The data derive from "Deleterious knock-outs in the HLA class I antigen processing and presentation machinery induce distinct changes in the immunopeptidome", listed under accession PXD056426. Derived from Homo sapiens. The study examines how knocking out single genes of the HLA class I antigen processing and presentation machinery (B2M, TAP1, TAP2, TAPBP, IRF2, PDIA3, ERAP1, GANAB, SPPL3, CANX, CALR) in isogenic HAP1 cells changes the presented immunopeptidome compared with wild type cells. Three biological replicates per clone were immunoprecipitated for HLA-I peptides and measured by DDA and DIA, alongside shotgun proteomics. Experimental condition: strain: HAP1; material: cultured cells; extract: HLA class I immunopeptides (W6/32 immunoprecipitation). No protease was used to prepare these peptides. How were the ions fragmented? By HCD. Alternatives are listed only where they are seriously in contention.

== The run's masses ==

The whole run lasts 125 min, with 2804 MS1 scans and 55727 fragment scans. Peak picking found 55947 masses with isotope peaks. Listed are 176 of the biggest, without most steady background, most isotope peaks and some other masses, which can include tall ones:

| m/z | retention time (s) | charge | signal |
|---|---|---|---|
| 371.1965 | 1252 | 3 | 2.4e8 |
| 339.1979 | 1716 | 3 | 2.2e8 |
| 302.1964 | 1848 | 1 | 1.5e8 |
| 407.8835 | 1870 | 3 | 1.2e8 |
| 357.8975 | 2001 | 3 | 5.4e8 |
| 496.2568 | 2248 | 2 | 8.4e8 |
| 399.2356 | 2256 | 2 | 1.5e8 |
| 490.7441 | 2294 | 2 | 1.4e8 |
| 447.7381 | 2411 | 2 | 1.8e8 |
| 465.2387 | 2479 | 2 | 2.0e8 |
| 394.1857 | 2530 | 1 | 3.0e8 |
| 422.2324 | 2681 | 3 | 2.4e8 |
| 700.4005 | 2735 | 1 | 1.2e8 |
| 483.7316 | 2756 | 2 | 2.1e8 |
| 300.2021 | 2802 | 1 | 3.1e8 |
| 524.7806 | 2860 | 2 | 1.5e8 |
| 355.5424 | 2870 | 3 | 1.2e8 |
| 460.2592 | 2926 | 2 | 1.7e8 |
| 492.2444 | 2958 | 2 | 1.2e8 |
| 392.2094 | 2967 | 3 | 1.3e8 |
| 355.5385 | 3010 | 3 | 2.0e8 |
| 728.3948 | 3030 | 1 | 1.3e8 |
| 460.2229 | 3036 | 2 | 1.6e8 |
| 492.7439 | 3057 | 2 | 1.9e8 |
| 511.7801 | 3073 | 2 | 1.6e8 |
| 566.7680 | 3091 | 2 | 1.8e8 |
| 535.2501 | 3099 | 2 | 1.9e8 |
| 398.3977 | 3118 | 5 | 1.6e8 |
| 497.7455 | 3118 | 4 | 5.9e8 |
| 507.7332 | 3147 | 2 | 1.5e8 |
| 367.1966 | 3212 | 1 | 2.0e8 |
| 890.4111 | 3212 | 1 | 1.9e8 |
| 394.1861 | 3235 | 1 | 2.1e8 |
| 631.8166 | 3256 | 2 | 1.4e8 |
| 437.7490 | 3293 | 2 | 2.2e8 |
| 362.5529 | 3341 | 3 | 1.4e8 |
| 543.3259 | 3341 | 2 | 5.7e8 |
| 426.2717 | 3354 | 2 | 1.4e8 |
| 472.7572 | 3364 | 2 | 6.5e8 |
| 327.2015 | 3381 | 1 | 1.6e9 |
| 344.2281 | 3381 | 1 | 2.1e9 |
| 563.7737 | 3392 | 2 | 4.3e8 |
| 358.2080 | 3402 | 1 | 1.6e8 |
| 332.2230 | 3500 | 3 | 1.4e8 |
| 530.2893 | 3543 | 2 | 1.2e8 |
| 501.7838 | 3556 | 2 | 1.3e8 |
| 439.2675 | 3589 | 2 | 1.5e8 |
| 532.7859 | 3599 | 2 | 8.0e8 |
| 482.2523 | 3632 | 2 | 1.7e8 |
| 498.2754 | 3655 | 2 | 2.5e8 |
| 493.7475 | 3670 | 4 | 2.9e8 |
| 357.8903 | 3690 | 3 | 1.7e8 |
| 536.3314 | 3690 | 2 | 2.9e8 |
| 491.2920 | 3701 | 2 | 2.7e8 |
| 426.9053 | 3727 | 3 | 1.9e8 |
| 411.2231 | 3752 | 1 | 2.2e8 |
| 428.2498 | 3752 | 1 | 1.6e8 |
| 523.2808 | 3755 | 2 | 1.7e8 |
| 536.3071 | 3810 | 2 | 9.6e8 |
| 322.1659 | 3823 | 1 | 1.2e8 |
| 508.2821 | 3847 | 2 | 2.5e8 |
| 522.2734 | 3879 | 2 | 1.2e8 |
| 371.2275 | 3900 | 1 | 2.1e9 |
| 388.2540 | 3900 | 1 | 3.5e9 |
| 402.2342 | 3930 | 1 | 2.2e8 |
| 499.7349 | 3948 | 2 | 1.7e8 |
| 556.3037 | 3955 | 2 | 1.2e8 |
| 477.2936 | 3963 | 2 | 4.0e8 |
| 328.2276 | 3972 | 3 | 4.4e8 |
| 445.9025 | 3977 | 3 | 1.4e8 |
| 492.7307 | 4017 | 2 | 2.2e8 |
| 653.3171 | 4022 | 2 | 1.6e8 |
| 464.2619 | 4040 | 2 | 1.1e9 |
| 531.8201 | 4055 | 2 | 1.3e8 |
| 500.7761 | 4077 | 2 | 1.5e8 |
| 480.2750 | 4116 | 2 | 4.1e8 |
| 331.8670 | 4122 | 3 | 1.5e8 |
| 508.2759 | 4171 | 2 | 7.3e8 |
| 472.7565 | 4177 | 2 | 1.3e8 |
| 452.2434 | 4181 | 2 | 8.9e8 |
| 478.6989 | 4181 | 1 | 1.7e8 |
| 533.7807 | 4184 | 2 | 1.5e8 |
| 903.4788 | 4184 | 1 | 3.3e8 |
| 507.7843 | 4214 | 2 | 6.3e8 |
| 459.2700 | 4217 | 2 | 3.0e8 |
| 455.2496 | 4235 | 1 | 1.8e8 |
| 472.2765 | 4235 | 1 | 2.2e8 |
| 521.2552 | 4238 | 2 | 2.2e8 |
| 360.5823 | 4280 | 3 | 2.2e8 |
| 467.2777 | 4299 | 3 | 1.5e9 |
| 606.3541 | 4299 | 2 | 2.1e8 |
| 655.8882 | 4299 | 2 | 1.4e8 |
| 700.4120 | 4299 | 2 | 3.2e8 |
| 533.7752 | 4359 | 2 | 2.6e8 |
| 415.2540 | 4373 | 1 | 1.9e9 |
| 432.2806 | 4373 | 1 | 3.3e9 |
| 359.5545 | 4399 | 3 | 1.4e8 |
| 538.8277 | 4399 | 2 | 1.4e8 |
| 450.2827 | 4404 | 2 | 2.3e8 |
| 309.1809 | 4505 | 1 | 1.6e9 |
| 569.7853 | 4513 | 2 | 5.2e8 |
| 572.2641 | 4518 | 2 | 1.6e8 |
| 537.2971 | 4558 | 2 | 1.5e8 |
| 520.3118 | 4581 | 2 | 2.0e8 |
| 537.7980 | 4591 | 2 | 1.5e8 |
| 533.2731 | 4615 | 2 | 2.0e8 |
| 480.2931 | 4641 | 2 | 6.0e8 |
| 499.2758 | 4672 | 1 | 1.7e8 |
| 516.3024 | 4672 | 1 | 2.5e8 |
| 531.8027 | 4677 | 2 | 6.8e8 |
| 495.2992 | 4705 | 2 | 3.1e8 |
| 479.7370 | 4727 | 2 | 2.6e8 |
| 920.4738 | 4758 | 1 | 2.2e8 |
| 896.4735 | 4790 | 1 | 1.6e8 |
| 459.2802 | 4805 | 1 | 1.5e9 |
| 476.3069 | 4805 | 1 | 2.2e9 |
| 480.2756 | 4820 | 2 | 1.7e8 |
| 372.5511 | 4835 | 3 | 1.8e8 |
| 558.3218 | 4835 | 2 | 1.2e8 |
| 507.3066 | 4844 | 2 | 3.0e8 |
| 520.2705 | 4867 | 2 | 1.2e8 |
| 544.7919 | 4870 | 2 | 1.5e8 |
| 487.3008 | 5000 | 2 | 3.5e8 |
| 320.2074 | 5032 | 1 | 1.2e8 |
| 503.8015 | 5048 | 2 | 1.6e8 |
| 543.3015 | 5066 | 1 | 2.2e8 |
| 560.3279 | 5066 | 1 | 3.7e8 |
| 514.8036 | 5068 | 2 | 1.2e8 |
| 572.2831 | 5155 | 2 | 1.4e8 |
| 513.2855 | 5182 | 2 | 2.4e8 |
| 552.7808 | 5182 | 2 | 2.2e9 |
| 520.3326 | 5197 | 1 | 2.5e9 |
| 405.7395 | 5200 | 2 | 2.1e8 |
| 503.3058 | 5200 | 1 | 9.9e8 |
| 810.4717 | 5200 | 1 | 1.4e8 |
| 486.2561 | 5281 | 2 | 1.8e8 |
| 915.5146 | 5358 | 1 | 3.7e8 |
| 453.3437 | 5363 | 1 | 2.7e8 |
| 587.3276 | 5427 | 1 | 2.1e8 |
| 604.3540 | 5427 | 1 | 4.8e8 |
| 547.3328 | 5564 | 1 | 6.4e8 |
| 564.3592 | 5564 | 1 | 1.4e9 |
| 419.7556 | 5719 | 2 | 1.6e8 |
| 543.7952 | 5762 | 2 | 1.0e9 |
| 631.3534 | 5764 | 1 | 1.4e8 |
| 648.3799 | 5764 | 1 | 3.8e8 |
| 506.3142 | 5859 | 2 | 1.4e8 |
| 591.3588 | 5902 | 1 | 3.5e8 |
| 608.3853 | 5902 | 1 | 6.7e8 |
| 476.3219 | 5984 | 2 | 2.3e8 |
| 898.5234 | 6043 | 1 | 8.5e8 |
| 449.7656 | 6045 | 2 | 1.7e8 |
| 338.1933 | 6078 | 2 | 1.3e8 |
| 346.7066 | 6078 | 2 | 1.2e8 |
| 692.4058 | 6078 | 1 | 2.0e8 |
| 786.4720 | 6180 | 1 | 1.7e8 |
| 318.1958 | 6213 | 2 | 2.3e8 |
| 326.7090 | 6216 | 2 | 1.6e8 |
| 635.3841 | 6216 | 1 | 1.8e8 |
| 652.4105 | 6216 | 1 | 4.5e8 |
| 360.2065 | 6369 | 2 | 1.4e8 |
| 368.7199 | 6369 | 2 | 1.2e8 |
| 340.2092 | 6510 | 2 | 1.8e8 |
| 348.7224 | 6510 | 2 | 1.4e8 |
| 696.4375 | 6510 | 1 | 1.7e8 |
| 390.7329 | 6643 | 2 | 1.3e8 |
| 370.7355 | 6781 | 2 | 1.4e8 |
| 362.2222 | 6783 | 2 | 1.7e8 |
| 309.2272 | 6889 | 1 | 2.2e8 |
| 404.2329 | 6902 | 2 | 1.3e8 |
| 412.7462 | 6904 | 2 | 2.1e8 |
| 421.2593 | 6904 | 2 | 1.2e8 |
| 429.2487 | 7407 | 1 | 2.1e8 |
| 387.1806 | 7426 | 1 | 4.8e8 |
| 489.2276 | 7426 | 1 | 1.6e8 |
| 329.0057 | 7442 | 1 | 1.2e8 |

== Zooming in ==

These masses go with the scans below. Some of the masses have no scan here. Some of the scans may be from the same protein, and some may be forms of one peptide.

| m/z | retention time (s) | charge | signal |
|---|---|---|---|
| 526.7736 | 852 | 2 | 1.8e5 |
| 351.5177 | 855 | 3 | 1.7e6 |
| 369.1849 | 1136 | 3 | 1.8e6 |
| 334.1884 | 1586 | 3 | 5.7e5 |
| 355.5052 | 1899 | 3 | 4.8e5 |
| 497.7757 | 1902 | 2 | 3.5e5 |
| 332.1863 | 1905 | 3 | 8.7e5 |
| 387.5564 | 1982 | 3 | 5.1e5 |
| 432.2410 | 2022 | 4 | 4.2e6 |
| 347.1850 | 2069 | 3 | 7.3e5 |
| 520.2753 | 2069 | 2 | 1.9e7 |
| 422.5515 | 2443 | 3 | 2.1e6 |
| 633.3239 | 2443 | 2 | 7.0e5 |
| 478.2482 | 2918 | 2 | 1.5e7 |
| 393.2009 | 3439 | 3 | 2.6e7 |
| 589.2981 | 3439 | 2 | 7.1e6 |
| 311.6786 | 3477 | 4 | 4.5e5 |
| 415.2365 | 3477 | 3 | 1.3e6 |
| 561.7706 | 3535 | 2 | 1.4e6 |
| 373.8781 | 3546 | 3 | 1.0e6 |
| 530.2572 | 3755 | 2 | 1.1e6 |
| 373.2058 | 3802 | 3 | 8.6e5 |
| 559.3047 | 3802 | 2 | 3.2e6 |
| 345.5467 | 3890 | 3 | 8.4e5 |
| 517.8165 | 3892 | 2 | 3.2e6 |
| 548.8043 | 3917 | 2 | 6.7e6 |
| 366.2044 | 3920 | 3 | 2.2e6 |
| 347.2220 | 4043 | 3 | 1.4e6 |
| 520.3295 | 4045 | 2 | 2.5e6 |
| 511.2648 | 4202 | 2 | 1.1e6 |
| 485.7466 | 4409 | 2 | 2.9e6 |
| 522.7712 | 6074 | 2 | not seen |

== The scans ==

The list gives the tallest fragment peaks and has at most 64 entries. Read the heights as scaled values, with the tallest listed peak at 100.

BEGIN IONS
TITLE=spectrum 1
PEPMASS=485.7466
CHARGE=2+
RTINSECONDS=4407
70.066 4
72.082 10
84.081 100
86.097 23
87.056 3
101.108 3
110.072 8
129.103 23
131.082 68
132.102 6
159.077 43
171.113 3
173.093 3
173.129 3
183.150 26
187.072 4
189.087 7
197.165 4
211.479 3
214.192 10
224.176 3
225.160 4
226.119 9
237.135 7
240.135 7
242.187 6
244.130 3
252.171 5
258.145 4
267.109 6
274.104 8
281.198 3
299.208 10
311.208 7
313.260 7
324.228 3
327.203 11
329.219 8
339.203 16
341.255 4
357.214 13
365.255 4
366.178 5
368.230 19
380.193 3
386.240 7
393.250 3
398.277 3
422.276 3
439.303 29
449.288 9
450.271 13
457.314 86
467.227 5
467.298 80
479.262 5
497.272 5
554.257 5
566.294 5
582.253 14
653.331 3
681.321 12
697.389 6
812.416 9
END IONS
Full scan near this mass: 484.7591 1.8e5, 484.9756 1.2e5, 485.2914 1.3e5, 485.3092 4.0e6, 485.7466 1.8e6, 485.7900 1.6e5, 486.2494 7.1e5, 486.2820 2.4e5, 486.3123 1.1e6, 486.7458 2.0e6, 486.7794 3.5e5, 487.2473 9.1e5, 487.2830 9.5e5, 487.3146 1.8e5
Peptide: SADSLEHVL - 0.99
Protein: Ubiquitin conjugation factor E4 A (UBE4A, Q14139)
Assigned peaks: 131.082: a2 | 159.077: b2 | 86.097: immonium L/I | 368.230: y3 | 72.082: immonium V | 812.416: y7 | 110.072: immonium H | 274.104: b3 | 240.135: y4-H2O++ | 697.389: y6 | 132.102: y1 | 366.178: int. EHV | 467.227: int. SLEH | 497.272: y4 | 479.262: y4-H2O | 380.193: int. LEH

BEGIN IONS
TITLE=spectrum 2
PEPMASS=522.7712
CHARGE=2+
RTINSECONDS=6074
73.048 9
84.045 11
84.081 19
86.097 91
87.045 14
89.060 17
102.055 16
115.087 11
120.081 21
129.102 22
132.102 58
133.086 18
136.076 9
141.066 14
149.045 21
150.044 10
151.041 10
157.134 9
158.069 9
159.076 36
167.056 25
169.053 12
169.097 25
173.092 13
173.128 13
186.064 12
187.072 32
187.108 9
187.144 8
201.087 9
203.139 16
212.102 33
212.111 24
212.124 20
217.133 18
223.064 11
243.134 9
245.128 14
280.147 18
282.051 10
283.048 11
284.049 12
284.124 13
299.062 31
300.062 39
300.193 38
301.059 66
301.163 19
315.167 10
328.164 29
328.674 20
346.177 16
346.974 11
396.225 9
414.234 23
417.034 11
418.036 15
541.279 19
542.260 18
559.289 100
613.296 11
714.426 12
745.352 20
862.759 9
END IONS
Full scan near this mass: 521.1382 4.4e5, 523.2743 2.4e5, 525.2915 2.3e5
Peptide: GEPFTVNPAL - 0.99
Protein: Zinc finger protein 609 (ZNF609, O15014)
Assigned peaks: 559.289: int. PFTVN | 86.097: immonium L/I | 132.102: y1 | 300.193: y3 | 159.076: a2 | 187.072: b2 | 328.164: int. PFT-H2O | 414.234: y4 | 120.081: immonium F | 745.352: b7 | 346.177: int. PFT | 102.055: immonium E | 203.139: y2 | 284.124: b3 | 613.296: b6-H2O | 84.045: immonium E-H2O | 315.167: int. TVN | 396.225: y4-H2O

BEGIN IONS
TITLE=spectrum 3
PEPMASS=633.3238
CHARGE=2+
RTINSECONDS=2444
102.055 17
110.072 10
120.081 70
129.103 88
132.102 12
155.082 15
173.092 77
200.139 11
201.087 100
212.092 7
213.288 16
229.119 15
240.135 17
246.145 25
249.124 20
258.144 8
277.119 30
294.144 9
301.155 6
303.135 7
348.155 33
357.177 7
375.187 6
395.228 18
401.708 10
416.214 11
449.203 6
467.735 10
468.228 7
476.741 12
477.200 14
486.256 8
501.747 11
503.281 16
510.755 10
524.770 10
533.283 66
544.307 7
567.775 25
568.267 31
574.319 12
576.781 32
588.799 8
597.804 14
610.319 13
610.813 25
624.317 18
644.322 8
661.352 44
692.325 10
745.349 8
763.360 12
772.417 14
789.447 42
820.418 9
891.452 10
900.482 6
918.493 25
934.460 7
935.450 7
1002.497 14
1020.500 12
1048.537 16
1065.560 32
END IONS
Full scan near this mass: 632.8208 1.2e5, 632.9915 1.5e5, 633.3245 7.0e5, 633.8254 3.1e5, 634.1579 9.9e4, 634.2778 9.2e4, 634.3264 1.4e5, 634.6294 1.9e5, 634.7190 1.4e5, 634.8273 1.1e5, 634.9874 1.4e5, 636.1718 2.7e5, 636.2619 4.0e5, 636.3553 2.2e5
Peptide: AEFEKSAKENL - 0.99
Protein: HMG box transcription factor BBX (BBX, Q8WY36)
Assigned peaks: 201.087: b2 | 173.092: a2 | 120.081: immonium F | 533.283: y9++ | 661.352: y6 | 789.447: y7 | 348.155: b3 | 1065.560: y9 | 277.119: int. EF | 246.145: y2 | 567.775: b10++ | 918.493: y8 | 249.124: int. EF-CO | 624.317: p-H2O++ | 395.228: y7++ | 240.135: int. EK-H2O | 102.055: immonium E | 1048.537: y9-NH3 | 503.281: y4 | 229.119: y2-NH3 | 477.200: b4 | 772.417: y7-NH3 | 1002.497: b9-H2O | 597.804: y10++ | 574.319: y5 | 1020.500: b9 | 132.102: y1 | 763.360: b7 | 501.747: b9-H2O++ | 416.214: int. EKSA | 200.139: int. AK | 891.452: b8 | 692.325: b6 | 510.755: b9++ | 524.770: y9-NH3++ | 294.144: b5-H2O++ | 588.799: y10-H2O++ | 644.322: y6-NH3 | 258.144: int. EK | 486.256: y4-NH3 | 745.349: b7-H2O | 357.177: y3-H2O | 900.482: y8-H2O | 449.203: a4 | 375.187: y3

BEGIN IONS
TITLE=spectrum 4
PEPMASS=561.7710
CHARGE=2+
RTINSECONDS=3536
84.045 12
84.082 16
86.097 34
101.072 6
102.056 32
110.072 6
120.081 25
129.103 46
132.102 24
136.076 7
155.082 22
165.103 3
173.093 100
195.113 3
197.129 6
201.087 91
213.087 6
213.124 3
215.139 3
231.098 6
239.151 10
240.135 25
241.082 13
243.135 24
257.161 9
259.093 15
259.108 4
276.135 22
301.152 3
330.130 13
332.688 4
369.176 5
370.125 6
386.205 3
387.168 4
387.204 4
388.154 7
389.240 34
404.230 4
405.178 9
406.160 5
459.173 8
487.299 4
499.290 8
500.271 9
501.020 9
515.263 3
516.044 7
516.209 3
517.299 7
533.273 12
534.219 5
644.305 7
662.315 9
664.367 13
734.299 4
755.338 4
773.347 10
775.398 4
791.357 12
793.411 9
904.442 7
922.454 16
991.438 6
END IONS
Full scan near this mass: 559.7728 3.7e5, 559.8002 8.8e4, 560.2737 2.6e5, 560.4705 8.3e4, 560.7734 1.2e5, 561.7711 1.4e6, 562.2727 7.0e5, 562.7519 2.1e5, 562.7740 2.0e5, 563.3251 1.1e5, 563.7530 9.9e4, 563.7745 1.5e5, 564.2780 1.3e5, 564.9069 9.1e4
Peptide: AEEEFQKEL - 0.99
Protein: Tuftelin-interacting protein 11 (TFIP11, Q9UBB9)
Assigned peaks: 173.093: a2 | 201.087: b2 | 389.240: y3 | 86.097: immonium L/I | 102.056: immonium E | 120.081: immonium F | 243.135: y2-H2O | 132.102: y1 | 276.135: int. FQ | 84.082: immonium K-NH3 | 922.454: y7 | 259.093: int. EE | 330.130: b3 | 664.367: y5 | 241.082: int. EE-H2O | 84.045: immonium E-H2O | 533.273: int. EFQK | 257.161: int. QK | 405.178: int. EFQ | 793.411: y6 | 500.271: y4-NH3 | 459.173: b4 | 499.290: y4-H2O | 517.299: y4 | 904.442: y7-H2O | 388.154: int. EEF-H2O | 101.072: immonium Q | 991.438: b8 | 231.098: int. EE-CO | 534.219: int. EEFQ | 406.160: int. EEF | 404.230: int. FQK | 387.168: int. EFQ-H2O | 775.398: y6-H2O | 734.299: b6 | 332.688: y5++ | 386.205: int. QKE

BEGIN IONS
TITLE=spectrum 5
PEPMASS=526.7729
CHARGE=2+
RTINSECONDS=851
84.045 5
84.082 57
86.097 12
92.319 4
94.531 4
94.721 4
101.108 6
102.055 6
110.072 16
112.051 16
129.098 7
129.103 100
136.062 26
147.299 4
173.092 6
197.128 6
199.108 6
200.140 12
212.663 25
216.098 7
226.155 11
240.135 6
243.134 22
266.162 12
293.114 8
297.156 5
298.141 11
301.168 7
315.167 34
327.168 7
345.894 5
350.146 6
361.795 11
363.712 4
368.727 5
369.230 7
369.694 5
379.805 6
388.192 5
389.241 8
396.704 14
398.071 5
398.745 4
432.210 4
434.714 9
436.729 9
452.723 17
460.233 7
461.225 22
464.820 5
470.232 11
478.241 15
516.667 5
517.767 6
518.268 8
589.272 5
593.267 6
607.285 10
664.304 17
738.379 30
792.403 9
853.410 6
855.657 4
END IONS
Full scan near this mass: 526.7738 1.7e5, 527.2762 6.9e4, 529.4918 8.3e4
Peptide: KADPDHKEL - 0.95
Protein: Homeobox protein HMX3 (HMX3, A6NHT5)
Assigned peaks: 84.082: immonium K-NH3 | 315.167: b3 | 738.379: y6 | 461.225: b8++ | 243.134: y2-H2O | 664.304: b6 | 110.072: immonium H | 478.241: int. PDHK | 396.704: b7++ | 200.140: b2 | 86.097: immonium L/I | 298.141: b3-NH3 | 607.285: int. PDHKE | 792.403: b7 | 389.241: y3 | 102.055: immonium E | 853.410: y7 | 517.767: p-H2O++ | 101.108: a1 | 350.146: int. PDH | 369.694: y6++ | 297.156: b3-H2O | 388.192: b7-NH3++ | 84.045: immonium E-H2O

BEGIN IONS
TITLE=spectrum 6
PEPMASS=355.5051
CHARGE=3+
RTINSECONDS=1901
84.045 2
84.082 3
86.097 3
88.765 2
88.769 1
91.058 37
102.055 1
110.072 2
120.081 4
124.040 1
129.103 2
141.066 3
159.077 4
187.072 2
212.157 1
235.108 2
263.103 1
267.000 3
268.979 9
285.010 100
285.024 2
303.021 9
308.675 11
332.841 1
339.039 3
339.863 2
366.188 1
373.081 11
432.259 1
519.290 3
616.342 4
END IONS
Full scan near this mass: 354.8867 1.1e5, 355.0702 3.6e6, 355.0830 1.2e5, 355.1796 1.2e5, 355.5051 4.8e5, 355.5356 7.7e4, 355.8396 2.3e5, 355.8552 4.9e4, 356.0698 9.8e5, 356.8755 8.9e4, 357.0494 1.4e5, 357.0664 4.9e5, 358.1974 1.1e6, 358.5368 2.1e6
Peptide: GEFDPSKER - 0.90
Protein: Coiled-coil domain-containing protein 106 (CCDC106, Q9BWC9)
Assigned peaks: 308.675: y5++ | 616.342: y5 | 159.077: a2 | 120.081: immonium F | 84.082: immonium K-NH3 | 519.290: y4 | 84.045: immonium E-H2O | 187.072: b2 | 102.055: immonium E | 366.188: y6++ | 432.259: y3

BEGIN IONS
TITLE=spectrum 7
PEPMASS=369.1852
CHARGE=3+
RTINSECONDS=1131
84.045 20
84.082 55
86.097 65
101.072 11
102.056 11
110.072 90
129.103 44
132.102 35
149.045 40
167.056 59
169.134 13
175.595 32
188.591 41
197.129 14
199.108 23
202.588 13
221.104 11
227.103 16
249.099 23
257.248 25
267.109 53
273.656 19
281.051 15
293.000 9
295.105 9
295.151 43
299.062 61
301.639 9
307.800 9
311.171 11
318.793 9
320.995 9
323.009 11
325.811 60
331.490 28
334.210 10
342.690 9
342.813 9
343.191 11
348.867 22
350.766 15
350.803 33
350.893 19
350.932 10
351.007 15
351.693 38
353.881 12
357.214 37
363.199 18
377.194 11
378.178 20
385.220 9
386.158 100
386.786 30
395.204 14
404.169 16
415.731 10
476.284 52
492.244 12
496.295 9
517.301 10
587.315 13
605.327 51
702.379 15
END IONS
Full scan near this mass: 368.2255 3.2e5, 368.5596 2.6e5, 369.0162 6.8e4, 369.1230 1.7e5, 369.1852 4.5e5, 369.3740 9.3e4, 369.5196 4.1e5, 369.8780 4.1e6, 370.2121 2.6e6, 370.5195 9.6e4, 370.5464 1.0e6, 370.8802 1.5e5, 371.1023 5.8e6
Peptide: HEHPESTRI - 0.99
Protein: Spectrin beta chain, non-erythrocytic 2 (SPTBN2, O15020)
Assigned peaks: 386.158: b3-H2O | 110.072: immonium H | 86.097: immonium L/I | 267.109: b2 | 476.284: y4 | 605.327: y5 | 351.693: y6++ | 132.102: y1 | 249.099: b2-H2O | 84.045: immonium E-H2O | 404.169: b3 | 702.379: y6 | 587.315: y5-H2O | 202.588: b3++ | 102.056: immonium E | 342.690: y6-H2O++

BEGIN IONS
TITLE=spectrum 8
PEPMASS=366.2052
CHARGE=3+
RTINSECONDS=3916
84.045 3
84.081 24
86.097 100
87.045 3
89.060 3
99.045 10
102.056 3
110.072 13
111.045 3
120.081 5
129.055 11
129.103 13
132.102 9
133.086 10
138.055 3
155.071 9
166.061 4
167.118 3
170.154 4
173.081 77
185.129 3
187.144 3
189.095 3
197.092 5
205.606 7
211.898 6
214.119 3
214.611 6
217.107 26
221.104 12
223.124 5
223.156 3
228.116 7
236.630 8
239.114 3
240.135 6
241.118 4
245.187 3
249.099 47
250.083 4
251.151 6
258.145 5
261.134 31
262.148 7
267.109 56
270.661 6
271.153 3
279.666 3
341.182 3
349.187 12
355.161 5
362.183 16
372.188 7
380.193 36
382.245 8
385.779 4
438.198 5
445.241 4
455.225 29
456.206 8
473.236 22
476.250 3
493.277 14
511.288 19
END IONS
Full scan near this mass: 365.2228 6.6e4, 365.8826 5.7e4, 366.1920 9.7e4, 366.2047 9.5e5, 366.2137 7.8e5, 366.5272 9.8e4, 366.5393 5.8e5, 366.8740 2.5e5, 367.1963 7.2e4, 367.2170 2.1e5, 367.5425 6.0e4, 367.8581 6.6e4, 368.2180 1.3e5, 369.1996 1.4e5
Peptide: KENTIEHLL - 0.99
Protein: Serine/threonine-protein phosphatase 2A 65 kDa regulatory subunit A beta isoform (PPP2R1B, P30154)
Assigned peaks: 86.097: immonium L/I | 380.193: int. IEH | 455.225: b4-H2O | 84.081: immonium K-NH3 | 473.236: b4 | 511.288: y4 | 362.183: int. IEH-H2O | 493.277: y4-H2O | 110.072: immonium H | 132.102: y1 | 382.245: y3 | 456.206: b4-NH3 | 372.188: b3 | 228.116: b4-H2O++ | 240.135: b2-H2O | 258.145: b2 | 355.161: b3-NH3 | 241.118: b2-NH3 | 445.241: a4 | 84.045: immonium E-H2O | 245.187: y2 | 102.056: immonium E

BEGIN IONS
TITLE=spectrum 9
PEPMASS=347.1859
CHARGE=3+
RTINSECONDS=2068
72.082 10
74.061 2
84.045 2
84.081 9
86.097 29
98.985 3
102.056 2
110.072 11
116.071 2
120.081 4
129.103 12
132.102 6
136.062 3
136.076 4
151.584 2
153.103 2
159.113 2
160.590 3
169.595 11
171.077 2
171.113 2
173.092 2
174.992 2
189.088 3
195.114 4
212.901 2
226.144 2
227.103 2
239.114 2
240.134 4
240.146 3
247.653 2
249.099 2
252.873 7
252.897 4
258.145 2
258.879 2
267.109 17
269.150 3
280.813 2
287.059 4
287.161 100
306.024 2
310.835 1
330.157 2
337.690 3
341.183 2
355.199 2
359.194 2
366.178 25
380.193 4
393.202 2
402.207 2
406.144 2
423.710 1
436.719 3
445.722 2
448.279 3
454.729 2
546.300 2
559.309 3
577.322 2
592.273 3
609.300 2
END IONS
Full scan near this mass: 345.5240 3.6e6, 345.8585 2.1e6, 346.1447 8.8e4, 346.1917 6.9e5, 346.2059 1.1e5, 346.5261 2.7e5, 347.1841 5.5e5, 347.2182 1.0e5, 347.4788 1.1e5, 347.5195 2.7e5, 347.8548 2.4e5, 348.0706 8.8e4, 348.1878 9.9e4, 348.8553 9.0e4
Peptide: HEVPEKTSI - 0.99
Protein: Centrosomal protein of 78 kDa (CEP78, Q5JTW2)
Assigned peaks: 86.097: immonium L/I | 366.178: b3 | 267.109: b2 | 110.072: immonium H | 72.082: immonium V | 84.081: immonium K-NH3 | 132.102: y1 | 337.690: y6++ | 559.309: y5-H2O | 448.279: y4 | 592.273: b5 | 445.722: b8-H2O++ | 239.114: a2 | 102.056: immonium E | 341.183: p-H2O+++ | 249.099: b2-H2O | 74.061: immonium T | 84.045: immonium E-H2O | 454.729: b8++ | 359.194: int. EKT | 577.322: y5 | 355.199: int. PEK | 402.207: b7-H2O++

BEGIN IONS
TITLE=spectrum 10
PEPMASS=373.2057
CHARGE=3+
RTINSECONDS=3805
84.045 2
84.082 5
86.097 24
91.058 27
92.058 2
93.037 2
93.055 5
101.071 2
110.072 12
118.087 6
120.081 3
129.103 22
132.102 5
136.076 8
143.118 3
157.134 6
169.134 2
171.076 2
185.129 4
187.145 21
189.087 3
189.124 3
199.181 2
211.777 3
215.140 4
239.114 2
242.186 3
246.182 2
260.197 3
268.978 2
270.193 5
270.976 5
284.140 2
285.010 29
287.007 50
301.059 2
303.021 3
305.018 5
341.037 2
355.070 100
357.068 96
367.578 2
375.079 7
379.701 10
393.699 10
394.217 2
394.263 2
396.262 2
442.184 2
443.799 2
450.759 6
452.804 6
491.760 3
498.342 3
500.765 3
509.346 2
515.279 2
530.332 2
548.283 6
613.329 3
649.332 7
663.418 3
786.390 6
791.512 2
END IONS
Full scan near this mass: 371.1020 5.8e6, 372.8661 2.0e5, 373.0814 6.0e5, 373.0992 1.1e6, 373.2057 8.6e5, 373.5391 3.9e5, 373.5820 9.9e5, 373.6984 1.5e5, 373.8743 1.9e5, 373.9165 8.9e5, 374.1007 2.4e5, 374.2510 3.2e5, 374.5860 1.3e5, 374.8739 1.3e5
Peptide: RLYDTHITV - 0.99
Protein: Ubiquitin carboxyl-terminal hydrolase 11 (USP11, P51784)
Assigned peaks: 86.097: immonium L/I | 110.072: immonium H | 393.699: b6++ | 136.076: immonium Y | 649.332: b5 | 118.087: y1 | 548.283: b4 | 786.390: b6 | 270.193: b2 | 491.760: b8-H2O++ | 500.765: b8++

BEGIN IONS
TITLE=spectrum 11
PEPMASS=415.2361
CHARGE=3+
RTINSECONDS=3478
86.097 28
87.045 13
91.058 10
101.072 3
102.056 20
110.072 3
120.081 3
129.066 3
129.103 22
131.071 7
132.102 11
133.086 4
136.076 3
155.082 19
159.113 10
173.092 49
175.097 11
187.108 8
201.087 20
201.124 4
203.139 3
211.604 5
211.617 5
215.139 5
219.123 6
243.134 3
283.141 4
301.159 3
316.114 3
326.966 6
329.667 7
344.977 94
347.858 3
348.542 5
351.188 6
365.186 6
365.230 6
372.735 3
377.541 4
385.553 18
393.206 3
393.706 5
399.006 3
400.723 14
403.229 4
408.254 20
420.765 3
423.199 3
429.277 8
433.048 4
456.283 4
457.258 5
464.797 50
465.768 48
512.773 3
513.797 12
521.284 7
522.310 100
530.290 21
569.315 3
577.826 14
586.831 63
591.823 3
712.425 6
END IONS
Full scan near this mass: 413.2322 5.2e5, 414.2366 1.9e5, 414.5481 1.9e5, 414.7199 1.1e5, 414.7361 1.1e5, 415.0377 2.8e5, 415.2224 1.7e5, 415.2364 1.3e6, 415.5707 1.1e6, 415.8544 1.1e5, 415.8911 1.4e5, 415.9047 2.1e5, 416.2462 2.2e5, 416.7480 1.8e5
Peptide: AEDAKWRVRL - 0.99
Protein: Serine/threonine-protein phosphatase 2A 65 kDa regulatory subunit A beta isoform (PPP2R1B, P30154) (or a close relative)
Assigned peaks: 522.310: y8++ | 586.831: y9++ | 464.797: y7++ | 173.092: a2 | 86.097: immonium L/I | 102.056: immonium E | 201.087: b2 | 577.826: y9-H2O++ | 513.797: y8-NH3++ | 132.102: y1 | 429.277: y6++ | 712.425: y5-NH3 | 365.230: y5++ | 348.542: y8+++ | 456.283: y7-NH3++ | 316.114: b3 | 420.765: y6-NH3++

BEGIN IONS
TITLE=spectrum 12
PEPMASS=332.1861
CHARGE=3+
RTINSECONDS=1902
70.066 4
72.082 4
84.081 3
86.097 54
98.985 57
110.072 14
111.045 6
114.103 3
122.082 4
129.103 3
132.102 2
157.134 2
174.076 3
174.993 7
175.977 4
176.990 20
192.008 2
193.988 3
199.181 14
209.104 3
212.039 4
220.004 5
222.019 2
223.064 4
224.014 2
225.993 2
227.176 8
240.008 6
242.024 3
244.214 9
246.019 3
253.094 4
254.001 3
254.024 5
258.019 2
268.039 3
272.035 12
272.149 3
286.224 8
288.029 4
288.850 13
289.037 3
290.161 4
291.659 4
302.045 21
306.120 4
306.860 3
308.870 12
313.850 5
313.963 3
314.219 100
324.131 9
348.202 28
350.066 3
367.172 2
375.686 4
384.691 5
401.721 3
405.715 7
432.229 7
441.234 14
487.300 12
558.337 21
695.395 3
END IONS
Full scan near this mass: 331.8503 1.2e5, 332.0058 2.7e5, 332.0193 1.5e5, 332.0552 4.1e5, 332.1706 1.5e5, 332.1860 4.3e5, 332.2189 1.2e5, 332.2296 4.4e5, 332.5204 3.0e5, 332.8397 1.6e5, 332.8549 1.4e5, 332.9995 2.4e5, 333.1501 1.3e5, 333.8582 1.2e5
Peptide: LADHAARQL - 0.99
Protein: Exportin-1 (XPO1, O14980)
Assigned peaks: 86.097: immonium L/I | 348.202: y6++ | 558.337: y5 | 110.072: immonium H | 441.234: y8++ | 487.300: y4 | 324.131: int. ADH | 432.229: b8++ | 405.715: y7++ | 695.395: y6 | 157.134: a2 | 132.102: y1

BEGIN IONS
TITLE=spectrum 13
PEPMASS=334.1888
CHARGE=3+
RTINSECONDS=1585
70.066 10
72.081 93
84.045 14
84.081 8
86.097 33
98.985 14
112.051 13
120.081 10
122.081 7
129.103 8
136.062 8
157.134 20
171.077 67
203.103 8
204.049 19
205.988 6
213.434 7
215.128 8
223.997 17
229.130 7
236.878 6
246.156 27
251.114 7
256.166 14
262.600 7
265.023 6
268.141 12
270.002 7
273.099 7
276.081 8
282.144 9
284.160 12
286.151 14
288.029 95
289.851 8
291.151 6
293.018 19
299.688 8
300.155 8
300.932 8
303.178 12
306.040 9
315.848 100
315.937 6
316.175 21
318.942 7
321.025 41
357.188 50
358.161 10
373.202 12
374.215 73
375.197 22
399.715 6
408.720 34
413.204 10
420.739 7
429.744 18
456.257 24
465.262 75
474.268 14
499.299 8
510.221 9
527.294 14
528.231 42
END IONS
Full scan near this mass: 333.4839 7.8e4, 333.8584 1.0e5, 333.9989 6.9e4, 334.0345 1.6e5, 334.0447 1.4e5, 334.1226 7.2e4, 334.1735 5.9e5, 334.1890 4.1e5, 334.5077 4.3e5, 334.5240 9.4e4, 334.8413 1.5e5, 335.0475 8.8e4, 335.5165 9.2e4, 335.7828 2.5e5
Peptide: ALRGEVERA - 0.99
Protein: Spectrin beta chain, non-erythrocytic 2 (SPTBN2, O15020)
Assigned peaks: 72.081: immonium V | 465.262: y8++ | 357.188: y3-H2O | 408.720: y7++ | 86.097: immonium L/I | 246.156: y2 | 456.257: b8++ | 375.197: y3 | 157.134: a2 | 84.045: immonium E-H2O | 527.294: b5 | 474.268: y4 | 358.161: int. EVE | 499.299: a5 | 229.130: y2-NH3 | 399.715: y7-H2O++

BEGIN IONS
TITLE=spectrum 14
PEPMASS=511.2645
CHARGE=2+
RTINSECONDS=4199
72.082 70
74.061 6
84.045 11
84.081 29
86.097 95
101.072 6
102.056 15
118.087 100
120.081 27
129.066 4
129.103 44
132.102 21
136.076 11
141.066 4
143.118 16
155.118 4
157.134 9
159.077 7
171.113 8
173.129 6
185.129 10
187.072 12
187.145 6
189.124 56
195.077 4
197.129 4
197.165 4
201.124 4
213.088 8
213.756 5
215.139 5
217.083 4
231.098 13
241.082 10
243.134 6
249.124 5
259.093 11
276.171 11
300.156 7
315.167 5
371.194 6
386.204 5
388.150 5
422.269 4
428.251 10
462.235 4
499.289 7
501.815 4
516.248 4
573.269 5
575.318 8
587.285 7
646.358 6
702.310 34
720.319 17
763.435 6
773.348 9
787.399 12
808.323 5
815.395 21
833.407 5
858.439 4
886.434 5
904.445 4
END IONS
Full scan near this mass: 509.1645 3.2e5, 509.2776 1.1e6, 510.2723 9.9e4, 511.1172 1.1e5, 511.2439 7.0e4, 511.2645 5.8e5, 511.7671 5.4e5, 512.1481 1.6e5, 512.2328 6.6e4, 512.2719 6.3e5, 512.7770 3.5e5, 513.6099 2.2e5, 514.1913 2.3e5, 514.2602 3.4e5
Peptide: EEFKGEIAV - 0.99
Protein: Hydroxysteroid dehydrogenase-like protein 2 (HSDL2, Q6YN16)
Assigned peaks: 118.087: y1 | 86.097: immonium L/I | 72.082: immonium V | 189.124: y2 | 702.310: b6-H2O | 84.081: immonium K-NH3 | 120.081: immonium F | 815.395: b7-H2O | 720.319: b6 | 102.056: a1 | 231.098: a2 | 187.072: int. GE | 276.171: int. FK | 84.045: immonium E-H2O | 259.093: b2 | 428.251: int. KGEI | 241.082: b2-H2O | 185.129: int. IA | 157.134: int. IA-CO | 171.113: y2-H2O | 159.077: int. GE-CO | 300.156: int. GEI | 243.134: int. EI | 371.194: int. GEIA | 763.435: y7 | 833.407: b7 | 573.269: b5-H2O | 215.139: int. EI-CO | 315.167: int. KGE | 388.150: b3-H2O | 886.434: b8-H2O | 462.235: int. EFKG | 904.445: b8 | 516.248: b4-H2O

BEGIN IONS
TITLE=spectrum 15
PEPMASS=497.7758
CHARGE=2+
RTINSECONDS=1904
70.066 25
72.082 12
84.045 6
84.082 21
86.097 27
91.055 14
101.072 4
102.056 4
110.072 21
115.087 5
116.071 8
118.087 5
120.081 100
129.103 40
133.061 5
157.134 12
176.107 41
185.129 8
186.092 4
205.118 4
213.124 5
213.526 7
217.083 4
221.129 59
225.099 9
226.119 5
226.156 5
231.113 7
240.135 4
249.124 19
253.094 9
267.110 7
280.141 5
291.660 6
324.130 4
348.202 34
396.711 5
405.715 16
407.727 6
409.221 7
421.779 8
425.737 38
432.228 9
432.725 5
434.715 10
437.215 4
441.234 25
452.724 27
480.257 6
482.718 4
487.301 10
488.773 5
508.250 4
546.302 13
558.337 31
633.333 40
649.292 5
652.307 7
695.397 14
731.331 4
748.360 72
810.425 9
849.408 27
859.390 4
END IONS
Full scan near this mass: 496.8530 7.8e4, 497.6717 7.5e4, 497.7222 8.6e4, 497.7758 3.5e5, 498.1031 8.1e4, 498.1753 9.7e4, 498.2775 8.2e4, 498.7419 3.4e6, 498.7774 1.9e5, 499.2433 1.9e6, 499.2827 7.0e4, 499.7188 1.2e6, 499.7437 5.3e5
The same neutral mass as scan 12, at another charge and at about the same time. Shared peaks include scan 12's b8++, y4, y5, y6, y6++, y7++ and y8++.
Peptide: LADHAARQL - 0.99
Protein: Exportin-1 (XPO1, O14980)
Assigned peaks: 348.202: y6++ | 558.337: y5 | 86.097: immonium L/I | 441.234: y8++ | 110.072: immonium H | 405.715: y7++ | 695.397: y6 | 157.134: a2 | 487.301: y4 | 810.425: y7 | 432.228: b8++ | 185.129: b2 | 409.221: a4 | 480.257: a5 | 84.045: immonium Q-NH3 | 280.141: int. HAA | 488.773: p-H2O++ | 396.711: y7-H2O++ | 432.725: y8-NH3++ | 508.250: b5 | 437.215: b4 | 101.072: immonium Q | 324.130: int. ADH

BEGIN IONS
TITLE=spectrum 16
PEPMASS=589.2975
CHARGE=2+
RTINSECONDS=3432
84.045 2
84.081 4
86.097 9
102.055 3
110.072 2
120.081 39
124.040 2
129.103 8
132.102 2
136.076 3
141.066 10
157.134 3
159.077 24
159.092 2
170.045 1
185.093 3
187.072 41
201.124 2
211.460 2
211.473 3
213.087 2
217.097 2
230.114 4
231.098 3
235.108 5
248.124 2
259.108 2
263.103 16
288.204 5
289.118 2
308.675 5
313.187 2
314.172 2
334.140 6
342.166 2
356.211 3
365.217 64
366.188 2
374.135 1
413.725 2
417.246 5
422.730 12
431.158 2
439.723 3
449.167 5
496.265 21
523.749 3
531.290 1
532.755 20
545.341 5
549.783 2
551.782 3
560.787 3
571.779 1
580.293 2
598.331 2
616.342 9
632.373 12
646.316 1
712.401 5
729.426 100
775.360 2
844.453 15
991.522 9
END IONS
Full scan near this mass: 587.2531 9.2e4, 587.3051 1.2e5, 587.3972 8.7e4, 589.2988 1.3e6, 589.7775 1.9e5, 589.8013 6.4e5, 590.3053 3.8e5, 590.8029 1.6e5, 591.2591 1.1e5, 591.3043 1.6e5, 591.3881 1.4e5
Compared with scan 6, the neutral mass is about 113.09 Da heavier. Shared peaks include scan 6's b2. Shifted by that mass, divided by the ion's charge: that scan's y3 to 545.341 (y4 here), y4 to 632.373 (y5 here), y5 to 729.426 (y6 here), y5++ to 365.217 (y6++ here), y6++ to 422.730 (y7++ here).
Peptide: GEFDPSKERL - 0.99
Protein: Coiled-coil domain-containing protein 106 (CCDC106, Q9BWC9)
Assigned peaks: 729.426: y6 | 365.217: y6++ | 187.072: b2 | 120.081: immonium F | 159.077: a2 | 496.265: y8++ | 263.103: int. FD | 844.453: y7 | 422.730: y7++ | 632.373: y5 | 86.097: immonium L/I | 991.522: y8 | 334.140: b3 | 288.204: y2 | 449.167: b4 | 235.108: int. FD-CO | 417.246: y3 | 545.341: y4 | 712.401: y6-NH3 | 84.081: immonium K-NH3 | 560.787: y9++ | 551.782: y9-H2O++ | 102.055: immonium E | 185.093: int. PS | 523.749: b9++ | 356.211: y6-H2O++ | 431.158: b4-H2O | 213.087: int. DP | 313.187: int. PSK | 598.331: int. PSKER | 580.293: p-H2O++ | 413.725: y7-H2O++ | 84.045: immonium E-H2O | 132.102: y1

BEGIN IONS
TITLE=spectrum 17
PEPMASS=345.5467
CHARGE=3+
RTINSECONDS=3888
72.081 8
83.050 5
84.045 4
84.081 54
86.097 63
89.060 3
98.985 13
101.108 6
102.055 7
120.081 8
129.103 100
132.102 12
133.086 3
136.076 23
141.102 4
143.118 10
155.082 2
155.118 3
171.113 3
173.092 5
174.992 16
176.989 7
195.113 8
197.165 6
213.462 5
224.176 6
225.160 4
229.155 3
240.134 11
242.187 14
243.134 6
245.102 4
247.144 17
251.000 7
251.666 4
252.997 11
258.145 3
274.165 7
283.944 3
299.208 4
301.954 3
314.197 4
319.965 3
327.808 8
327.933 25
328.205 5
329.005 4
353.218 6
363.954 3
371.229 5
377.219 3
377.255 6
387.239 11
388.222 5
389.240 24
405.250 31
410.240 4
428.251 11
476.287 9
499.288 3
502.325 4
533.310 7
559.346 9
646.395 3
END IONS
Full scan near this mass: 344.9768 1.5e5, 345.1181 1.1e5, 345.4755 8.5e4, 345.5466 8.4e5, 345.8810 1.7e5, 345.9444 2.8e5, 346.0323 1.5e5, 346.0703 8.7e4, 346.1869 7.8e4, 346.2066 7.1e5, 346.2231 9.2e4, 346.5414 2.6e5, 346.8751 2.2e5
Peptide: KLYAGLKEL - 0.99
Protein: Spectrin beta chain, non-erythrocytic 2 (SPTBN2, O15020)
Assigned peaks: 86.097: immonium L/I | 84.081: immonium K-NH3 | 405.250: b3 | 389.240: y3 | 136.076: immonium Y | 242.187: b2 | 132.102: y1 | 387.239: b3-H2O | 428.251: int. GLKE | 559.346: y5 | 476.287: b4 | 533.310: b5 | 102.055: immonium E | 224.176: b2-H2O | 101.108: a1 | 377.255: a3 | 243.134: y2-H2O | 388.222: b3-NH3 | 371.229: y3-H2O | 502.325: y4 | 299.208: int. GLK | 251.666: y4++ | 84.045: immonium E-H2O | 225.160: b2-NH3 | 646.395: b6

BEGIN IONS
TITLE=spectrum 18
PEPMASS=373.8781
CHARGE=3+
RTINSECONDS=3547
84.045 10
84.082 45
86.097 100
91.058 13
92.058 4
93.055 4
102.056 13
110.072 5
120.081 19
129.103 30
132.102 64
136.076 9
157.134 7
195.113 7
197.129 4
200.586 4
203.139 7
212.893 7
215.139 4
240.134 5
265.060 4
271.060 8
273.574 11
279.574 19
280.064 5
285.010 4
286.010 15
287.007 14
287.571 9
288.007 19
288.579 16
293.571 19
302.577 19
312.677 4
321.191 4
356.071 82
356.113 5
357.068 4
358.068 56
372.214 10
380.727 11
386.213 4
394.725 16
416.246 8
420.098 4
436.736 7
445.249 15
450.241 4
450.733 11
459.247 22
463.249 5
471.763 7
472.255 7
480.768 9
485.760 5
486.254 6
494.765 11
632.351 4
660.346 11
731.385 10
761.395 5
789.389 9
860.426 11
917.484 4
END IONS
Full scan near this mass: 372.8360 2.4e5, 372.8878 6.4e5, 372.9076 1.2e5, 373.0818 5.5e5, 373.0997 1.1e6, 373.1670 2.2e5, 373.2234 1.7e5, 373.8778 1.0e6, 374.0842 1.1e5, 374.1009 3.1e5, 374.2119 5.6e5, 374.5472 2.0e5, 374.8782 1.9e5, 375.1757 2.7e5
Peptide: KELRNFEAL - 0.98
Protein: HMG box transcription factor BBX (BBX, Q8WY36)
Assigned peaks: 86.097: immonium L/I | 132.102: y1 | 84.082: immonium K-NH3 | 459.247: b7++ | 120.081: immonium F | 394.725: b6++ | 102.056: immonium E | 494.765: b8++ | 450.733: b7-NH3++ | 84.045: immonium E-H2O | 731.385: y6-H2O | 203.139: y2 | 486.254: b8-NH3++ | 240.134: b2-H2O | 485.760: b8-H2O++ | 386.213: b6-NH3++ | 917.484: b7 | 321.191: b5++ | 450.241: b7-H2O++ | 312.677: b5-NH3++

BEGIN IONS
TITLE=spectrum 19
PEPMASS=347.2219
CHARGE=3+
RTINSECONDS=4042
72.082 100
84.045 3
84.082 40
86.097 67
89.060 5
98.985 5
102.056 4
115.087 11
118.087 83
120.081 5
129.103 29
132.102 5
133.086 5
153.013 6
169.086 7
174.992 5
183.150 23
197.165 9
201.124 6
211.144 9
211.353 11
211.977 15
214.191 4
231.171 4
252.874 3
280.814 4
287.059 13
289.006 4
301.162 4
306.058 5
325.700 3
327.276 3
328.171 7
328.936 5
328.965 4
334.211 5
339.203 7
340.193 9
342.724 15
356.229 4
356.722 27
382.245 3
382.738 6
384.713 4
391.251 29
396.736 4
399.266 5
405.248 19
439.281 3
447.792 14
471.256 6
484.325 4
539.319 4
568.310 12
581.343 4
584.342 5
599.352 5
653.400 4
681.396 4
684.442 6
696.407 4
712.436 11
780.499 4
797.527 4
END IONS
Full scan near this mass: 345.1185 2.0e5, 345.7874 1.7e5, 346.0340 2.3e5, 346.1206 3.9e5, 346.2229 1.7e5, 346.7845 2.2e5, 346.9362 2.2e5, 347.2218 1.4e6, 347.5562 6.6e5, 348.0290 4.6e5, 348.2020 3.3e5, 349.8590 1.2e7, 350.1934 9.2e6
Peptide: KINKDLPLV - 0.99
Protein: Centrosomal protein of 78 kDa (CEP78, Q5JTW2)
Assigned peaks: 72.082: immonium V | 118.087: y1 | 86.097: immonium L/I | 84.082: immonium K-NH3 | 356.722: b6++ | 183.150: int. LP-CO | 405.248: b7++ | 712.436: b6 | 211.144: int. LP | 339.203: b3-NH3 | 471.256: int. INKD | 684.442: a6 | 599.352: b5 | 214.191: a2 | 484.325: b4 | 581.343: b5-H2O | 396.736: b7-NH3++ | 356.229: b3 | 231.171: y2

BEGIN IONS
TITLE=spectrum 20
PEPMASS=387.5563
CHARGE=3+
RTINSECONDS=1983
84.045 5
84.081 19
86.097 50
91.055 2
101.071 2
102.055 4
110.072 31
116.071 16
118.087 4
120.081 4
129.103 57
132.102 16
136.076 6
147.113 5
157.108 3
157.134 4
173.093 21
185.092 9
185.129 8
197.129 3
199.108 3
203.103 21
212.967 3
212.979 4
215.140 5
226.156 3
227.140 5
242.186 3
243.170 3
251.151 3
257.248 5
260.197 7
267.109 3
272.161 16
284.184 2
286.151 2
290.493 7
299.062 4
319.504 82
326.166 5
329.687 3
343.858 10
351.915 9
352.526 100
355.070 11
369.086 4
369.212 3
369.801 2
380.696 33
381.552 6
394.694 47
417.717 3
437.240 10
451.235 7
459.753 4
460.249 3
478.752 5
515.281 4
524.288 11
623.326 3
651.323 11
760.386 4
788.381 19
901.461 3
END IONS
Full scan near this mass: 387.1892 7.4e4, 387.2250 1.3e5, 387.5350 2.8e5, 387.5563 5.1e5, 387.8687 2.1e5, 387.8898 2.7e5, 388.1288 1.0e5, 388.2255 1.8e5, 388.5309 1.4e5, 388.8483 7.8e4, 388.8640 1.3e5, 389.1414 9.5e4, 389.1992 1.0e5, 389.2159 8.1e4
Peptide: HERVEHIKL - 0.99
Protein: Methylcrotonoyl-CoA carboxylase beta chain, mitochondrial (MCCC2, Q9HCC0)
Assigned peaks: 86.097: immonium L/I | 394.694: b6++ | 110.072: immonium H | 203.103: b3-H2O++ | 788.381: b6 | 84.081: immonium K-NH3 | 132.102: y1 | 651.323: b5 | 451.235: b7++ | 260.197: y2 | 381.552: p-H2O+++ | 326.166: b5++ | 84.045: immonium E-H2O | 102.055: immonium E | 515.281: b8++ | 760.386: a6 | 623.326: a5 | 242.186: y2-H2O | 267.109: b2 | 901.461: b7 | 243.170: y2-NH3

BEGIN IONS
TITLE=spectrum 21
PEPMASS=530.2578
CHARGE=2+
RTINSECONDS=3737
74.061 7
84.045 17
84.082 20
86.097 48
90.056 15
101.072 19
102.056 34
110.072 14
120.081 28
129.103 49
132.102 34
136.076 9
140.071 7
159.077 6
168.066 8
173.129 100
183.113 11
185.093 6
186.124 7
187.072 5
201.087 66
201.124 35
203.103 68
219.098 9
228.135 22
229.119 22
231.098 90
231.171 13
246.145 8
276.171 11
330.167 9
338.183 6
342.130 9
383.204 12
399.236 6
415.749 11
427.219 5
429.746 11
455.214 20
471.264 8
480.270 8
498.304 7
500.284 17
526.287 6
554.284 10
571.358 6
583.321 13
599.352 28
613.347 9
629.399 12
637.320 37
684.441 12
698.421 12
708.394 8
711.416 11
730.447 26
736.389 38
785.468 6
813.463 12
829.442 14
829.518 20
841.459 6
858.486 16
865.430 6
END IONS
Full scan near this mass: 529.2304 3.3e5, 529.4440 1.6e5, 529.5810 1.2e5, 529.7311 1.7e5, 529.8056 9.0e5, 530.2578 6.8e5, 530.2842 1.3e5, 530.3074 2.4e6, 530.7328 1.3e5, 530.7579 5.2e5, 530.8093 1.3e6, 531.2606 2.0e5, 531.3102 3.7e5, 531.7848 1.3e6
Peptide: none found

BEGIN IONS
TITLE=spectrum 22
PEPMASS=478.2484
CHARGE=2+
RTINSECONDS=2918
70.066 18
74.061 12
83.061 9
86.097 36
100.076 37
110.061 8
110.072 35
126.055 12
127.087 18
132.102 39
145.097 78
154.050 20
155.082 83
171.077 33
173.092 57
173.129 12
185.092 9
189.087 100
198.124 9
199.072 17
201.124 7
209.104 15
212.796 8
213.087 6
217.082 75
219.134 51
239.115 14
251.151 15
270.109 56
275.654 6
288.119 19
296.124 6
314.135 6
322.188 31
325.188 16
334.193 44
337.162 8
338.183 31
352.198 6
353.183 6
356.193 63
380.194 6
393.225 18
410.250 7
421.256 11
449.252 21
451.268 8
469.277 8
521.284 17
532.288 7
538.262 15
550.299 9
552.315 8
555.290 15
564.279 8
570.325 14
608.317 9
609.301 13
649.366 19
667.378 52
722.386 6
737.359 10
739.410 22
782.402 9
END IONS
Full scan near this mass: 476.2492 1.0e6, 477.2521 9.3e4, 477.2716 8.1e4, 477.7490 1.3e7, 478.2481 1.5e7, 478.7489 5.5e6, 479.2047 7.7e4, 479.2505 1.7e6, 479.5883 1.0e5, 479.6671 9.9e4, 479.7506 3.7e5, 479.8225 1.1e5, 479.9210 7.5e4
Peptide: SEALHAQSL - 0.99
Protein: Centrosomal protein of 78 kDa (CEP78, Q5JTW2)
Assigned peaks: 189.087: a2 | 217.082: b2 | 270.109: b3-H2O | 219.134: y2 | 132.102: y1 | 86.097: immonium L/I | 110.072: immonium H | 322.188: int. ALH | 739.410: y7 | 288.119: b3 | 393.225: int. ALHA | 199.072: b2-H2O | 555.290: y5 | 538.262: b5 | 609.301: b6 | 737.359: b7 | 337.162: int. HAQ | 201.124: y2-H2O | 722.386: y7-NH3

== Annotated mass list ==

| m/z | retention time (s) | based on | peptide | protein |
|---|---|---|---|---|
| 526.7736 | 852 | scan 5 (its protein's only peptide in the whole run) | KADPDHKEL | HMX3 (rests on one peptide) |
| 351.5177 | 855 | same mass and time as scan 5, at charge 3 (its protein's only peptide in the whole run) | KADPDHKEL | HMX3 (rests on one peptide) |
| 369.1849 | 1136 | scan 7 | HEHPESTRI | SPTBN2 |
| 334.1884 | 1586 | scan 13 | ALRGEVERA | SPTBN2 |
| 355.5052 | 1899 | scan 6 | GEFDPSKER | CCDC106 |
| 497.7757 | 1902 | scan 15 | LADHAARQL | XPO1 |
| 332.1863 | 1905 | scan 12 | LADHAARQL | XPO1 |
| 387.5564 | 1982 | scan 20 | HERVEHIKL | MCCC2 |
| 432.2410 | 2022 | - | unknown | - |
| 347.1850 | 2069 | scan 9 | HEVPEKTSI | CEP78 |
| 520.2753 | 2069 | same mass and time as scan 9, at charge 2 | HEVPEKTSI | CEP78 |
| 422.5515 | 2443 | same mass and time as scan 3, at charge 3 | AEFEKSAKENL | BBX |
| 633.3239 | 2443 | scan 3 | AEFEKSAKENL | BBX |
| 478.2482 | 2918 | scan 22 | SEALHAQSL | CEP78 |
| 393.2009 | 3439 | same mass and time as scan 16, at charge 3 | GEFDPSKERL | CCDC106 |
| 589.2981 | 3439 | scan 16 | GEFDPSKERL | CCDC106 |
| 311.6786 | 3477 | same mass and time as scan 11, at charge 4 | AEDAKWRVRL | PPP2R1B (or a close relative) |
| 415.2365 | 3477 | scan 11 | AEDAKWRVRL | PPP2R1B (or a close relative) |
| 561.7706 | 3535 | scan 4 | AEEEFQKEL | TFIP11 |
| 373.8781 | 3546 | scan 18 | KELRNFEAL | BBX |
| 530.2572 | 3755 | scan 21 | unknown | - |
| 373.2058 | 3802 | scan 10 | RLYDTHITV | USP11 |
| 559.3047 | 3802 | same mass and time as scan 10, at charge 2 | RLYDTHITV | USP11 |
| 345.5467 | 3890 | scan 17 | KLYAGLKEL | SPTBN2 |
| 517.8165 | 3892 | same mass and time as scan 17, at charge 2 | KLYAGLKEL | SPTBN2 |
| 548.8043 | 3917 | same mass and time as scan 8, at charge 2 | KENTIEHLL | PPP2R1B |
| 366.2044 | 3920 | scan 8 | KENTIEHLL | PPP2R1B |
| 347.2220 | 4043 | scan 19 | KINKDLPLV | CEP78 |
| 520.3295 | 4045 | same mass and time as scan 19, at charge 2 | KINKDLPLV | CEP78 |
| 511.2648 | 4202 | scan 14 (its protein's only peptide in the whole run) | EEFKGEIAV | HSDL2 (rests on one peptide) |
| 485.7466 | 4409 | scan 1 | SADSLEHVL | UBE4A |
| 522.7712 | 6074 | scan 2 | GEPFTVNPAL | ZNF609 |

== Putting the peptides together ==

- Scans 3 and 18: 2 peptides of HMG box transcription factor BBX (BBX, Q8WY36). These scans cover residues 354-364 and 368-376 of its 941 residues.
- Scans 6 and 16: 2 peptides of Coiled-coil domain-containing protein 106 (CCDC106, Q9BWC9). These scans cover residues 234-243 of its 280 residues.
- Scans 7, 13 and 17: 3 peptides of Spectrin beta chain, non-erythrocytic 2 (SPTBN2, O15020). These scans cover residues 1109-1117, 1657-1665 and 1674-1682 of its 2390 residues.
- Scans 8 and 11: 2 peptides of Serine/threonine-protein phosphatase 2A 65 kDa regulatory subunit A beta isoform (PPP2R1B, P30154). These scans cover residues 370-378 and 424-433 of its 601 residues. 1 of the peptides could also come from a close relative.
- Scans 9, 19 and 22: 3 peptides of Centrosomal protein of 78 kDa (CEP78, Q5JTW2). These scans cover residues 63-71, 446-454 and 502-510 of its 689 residues.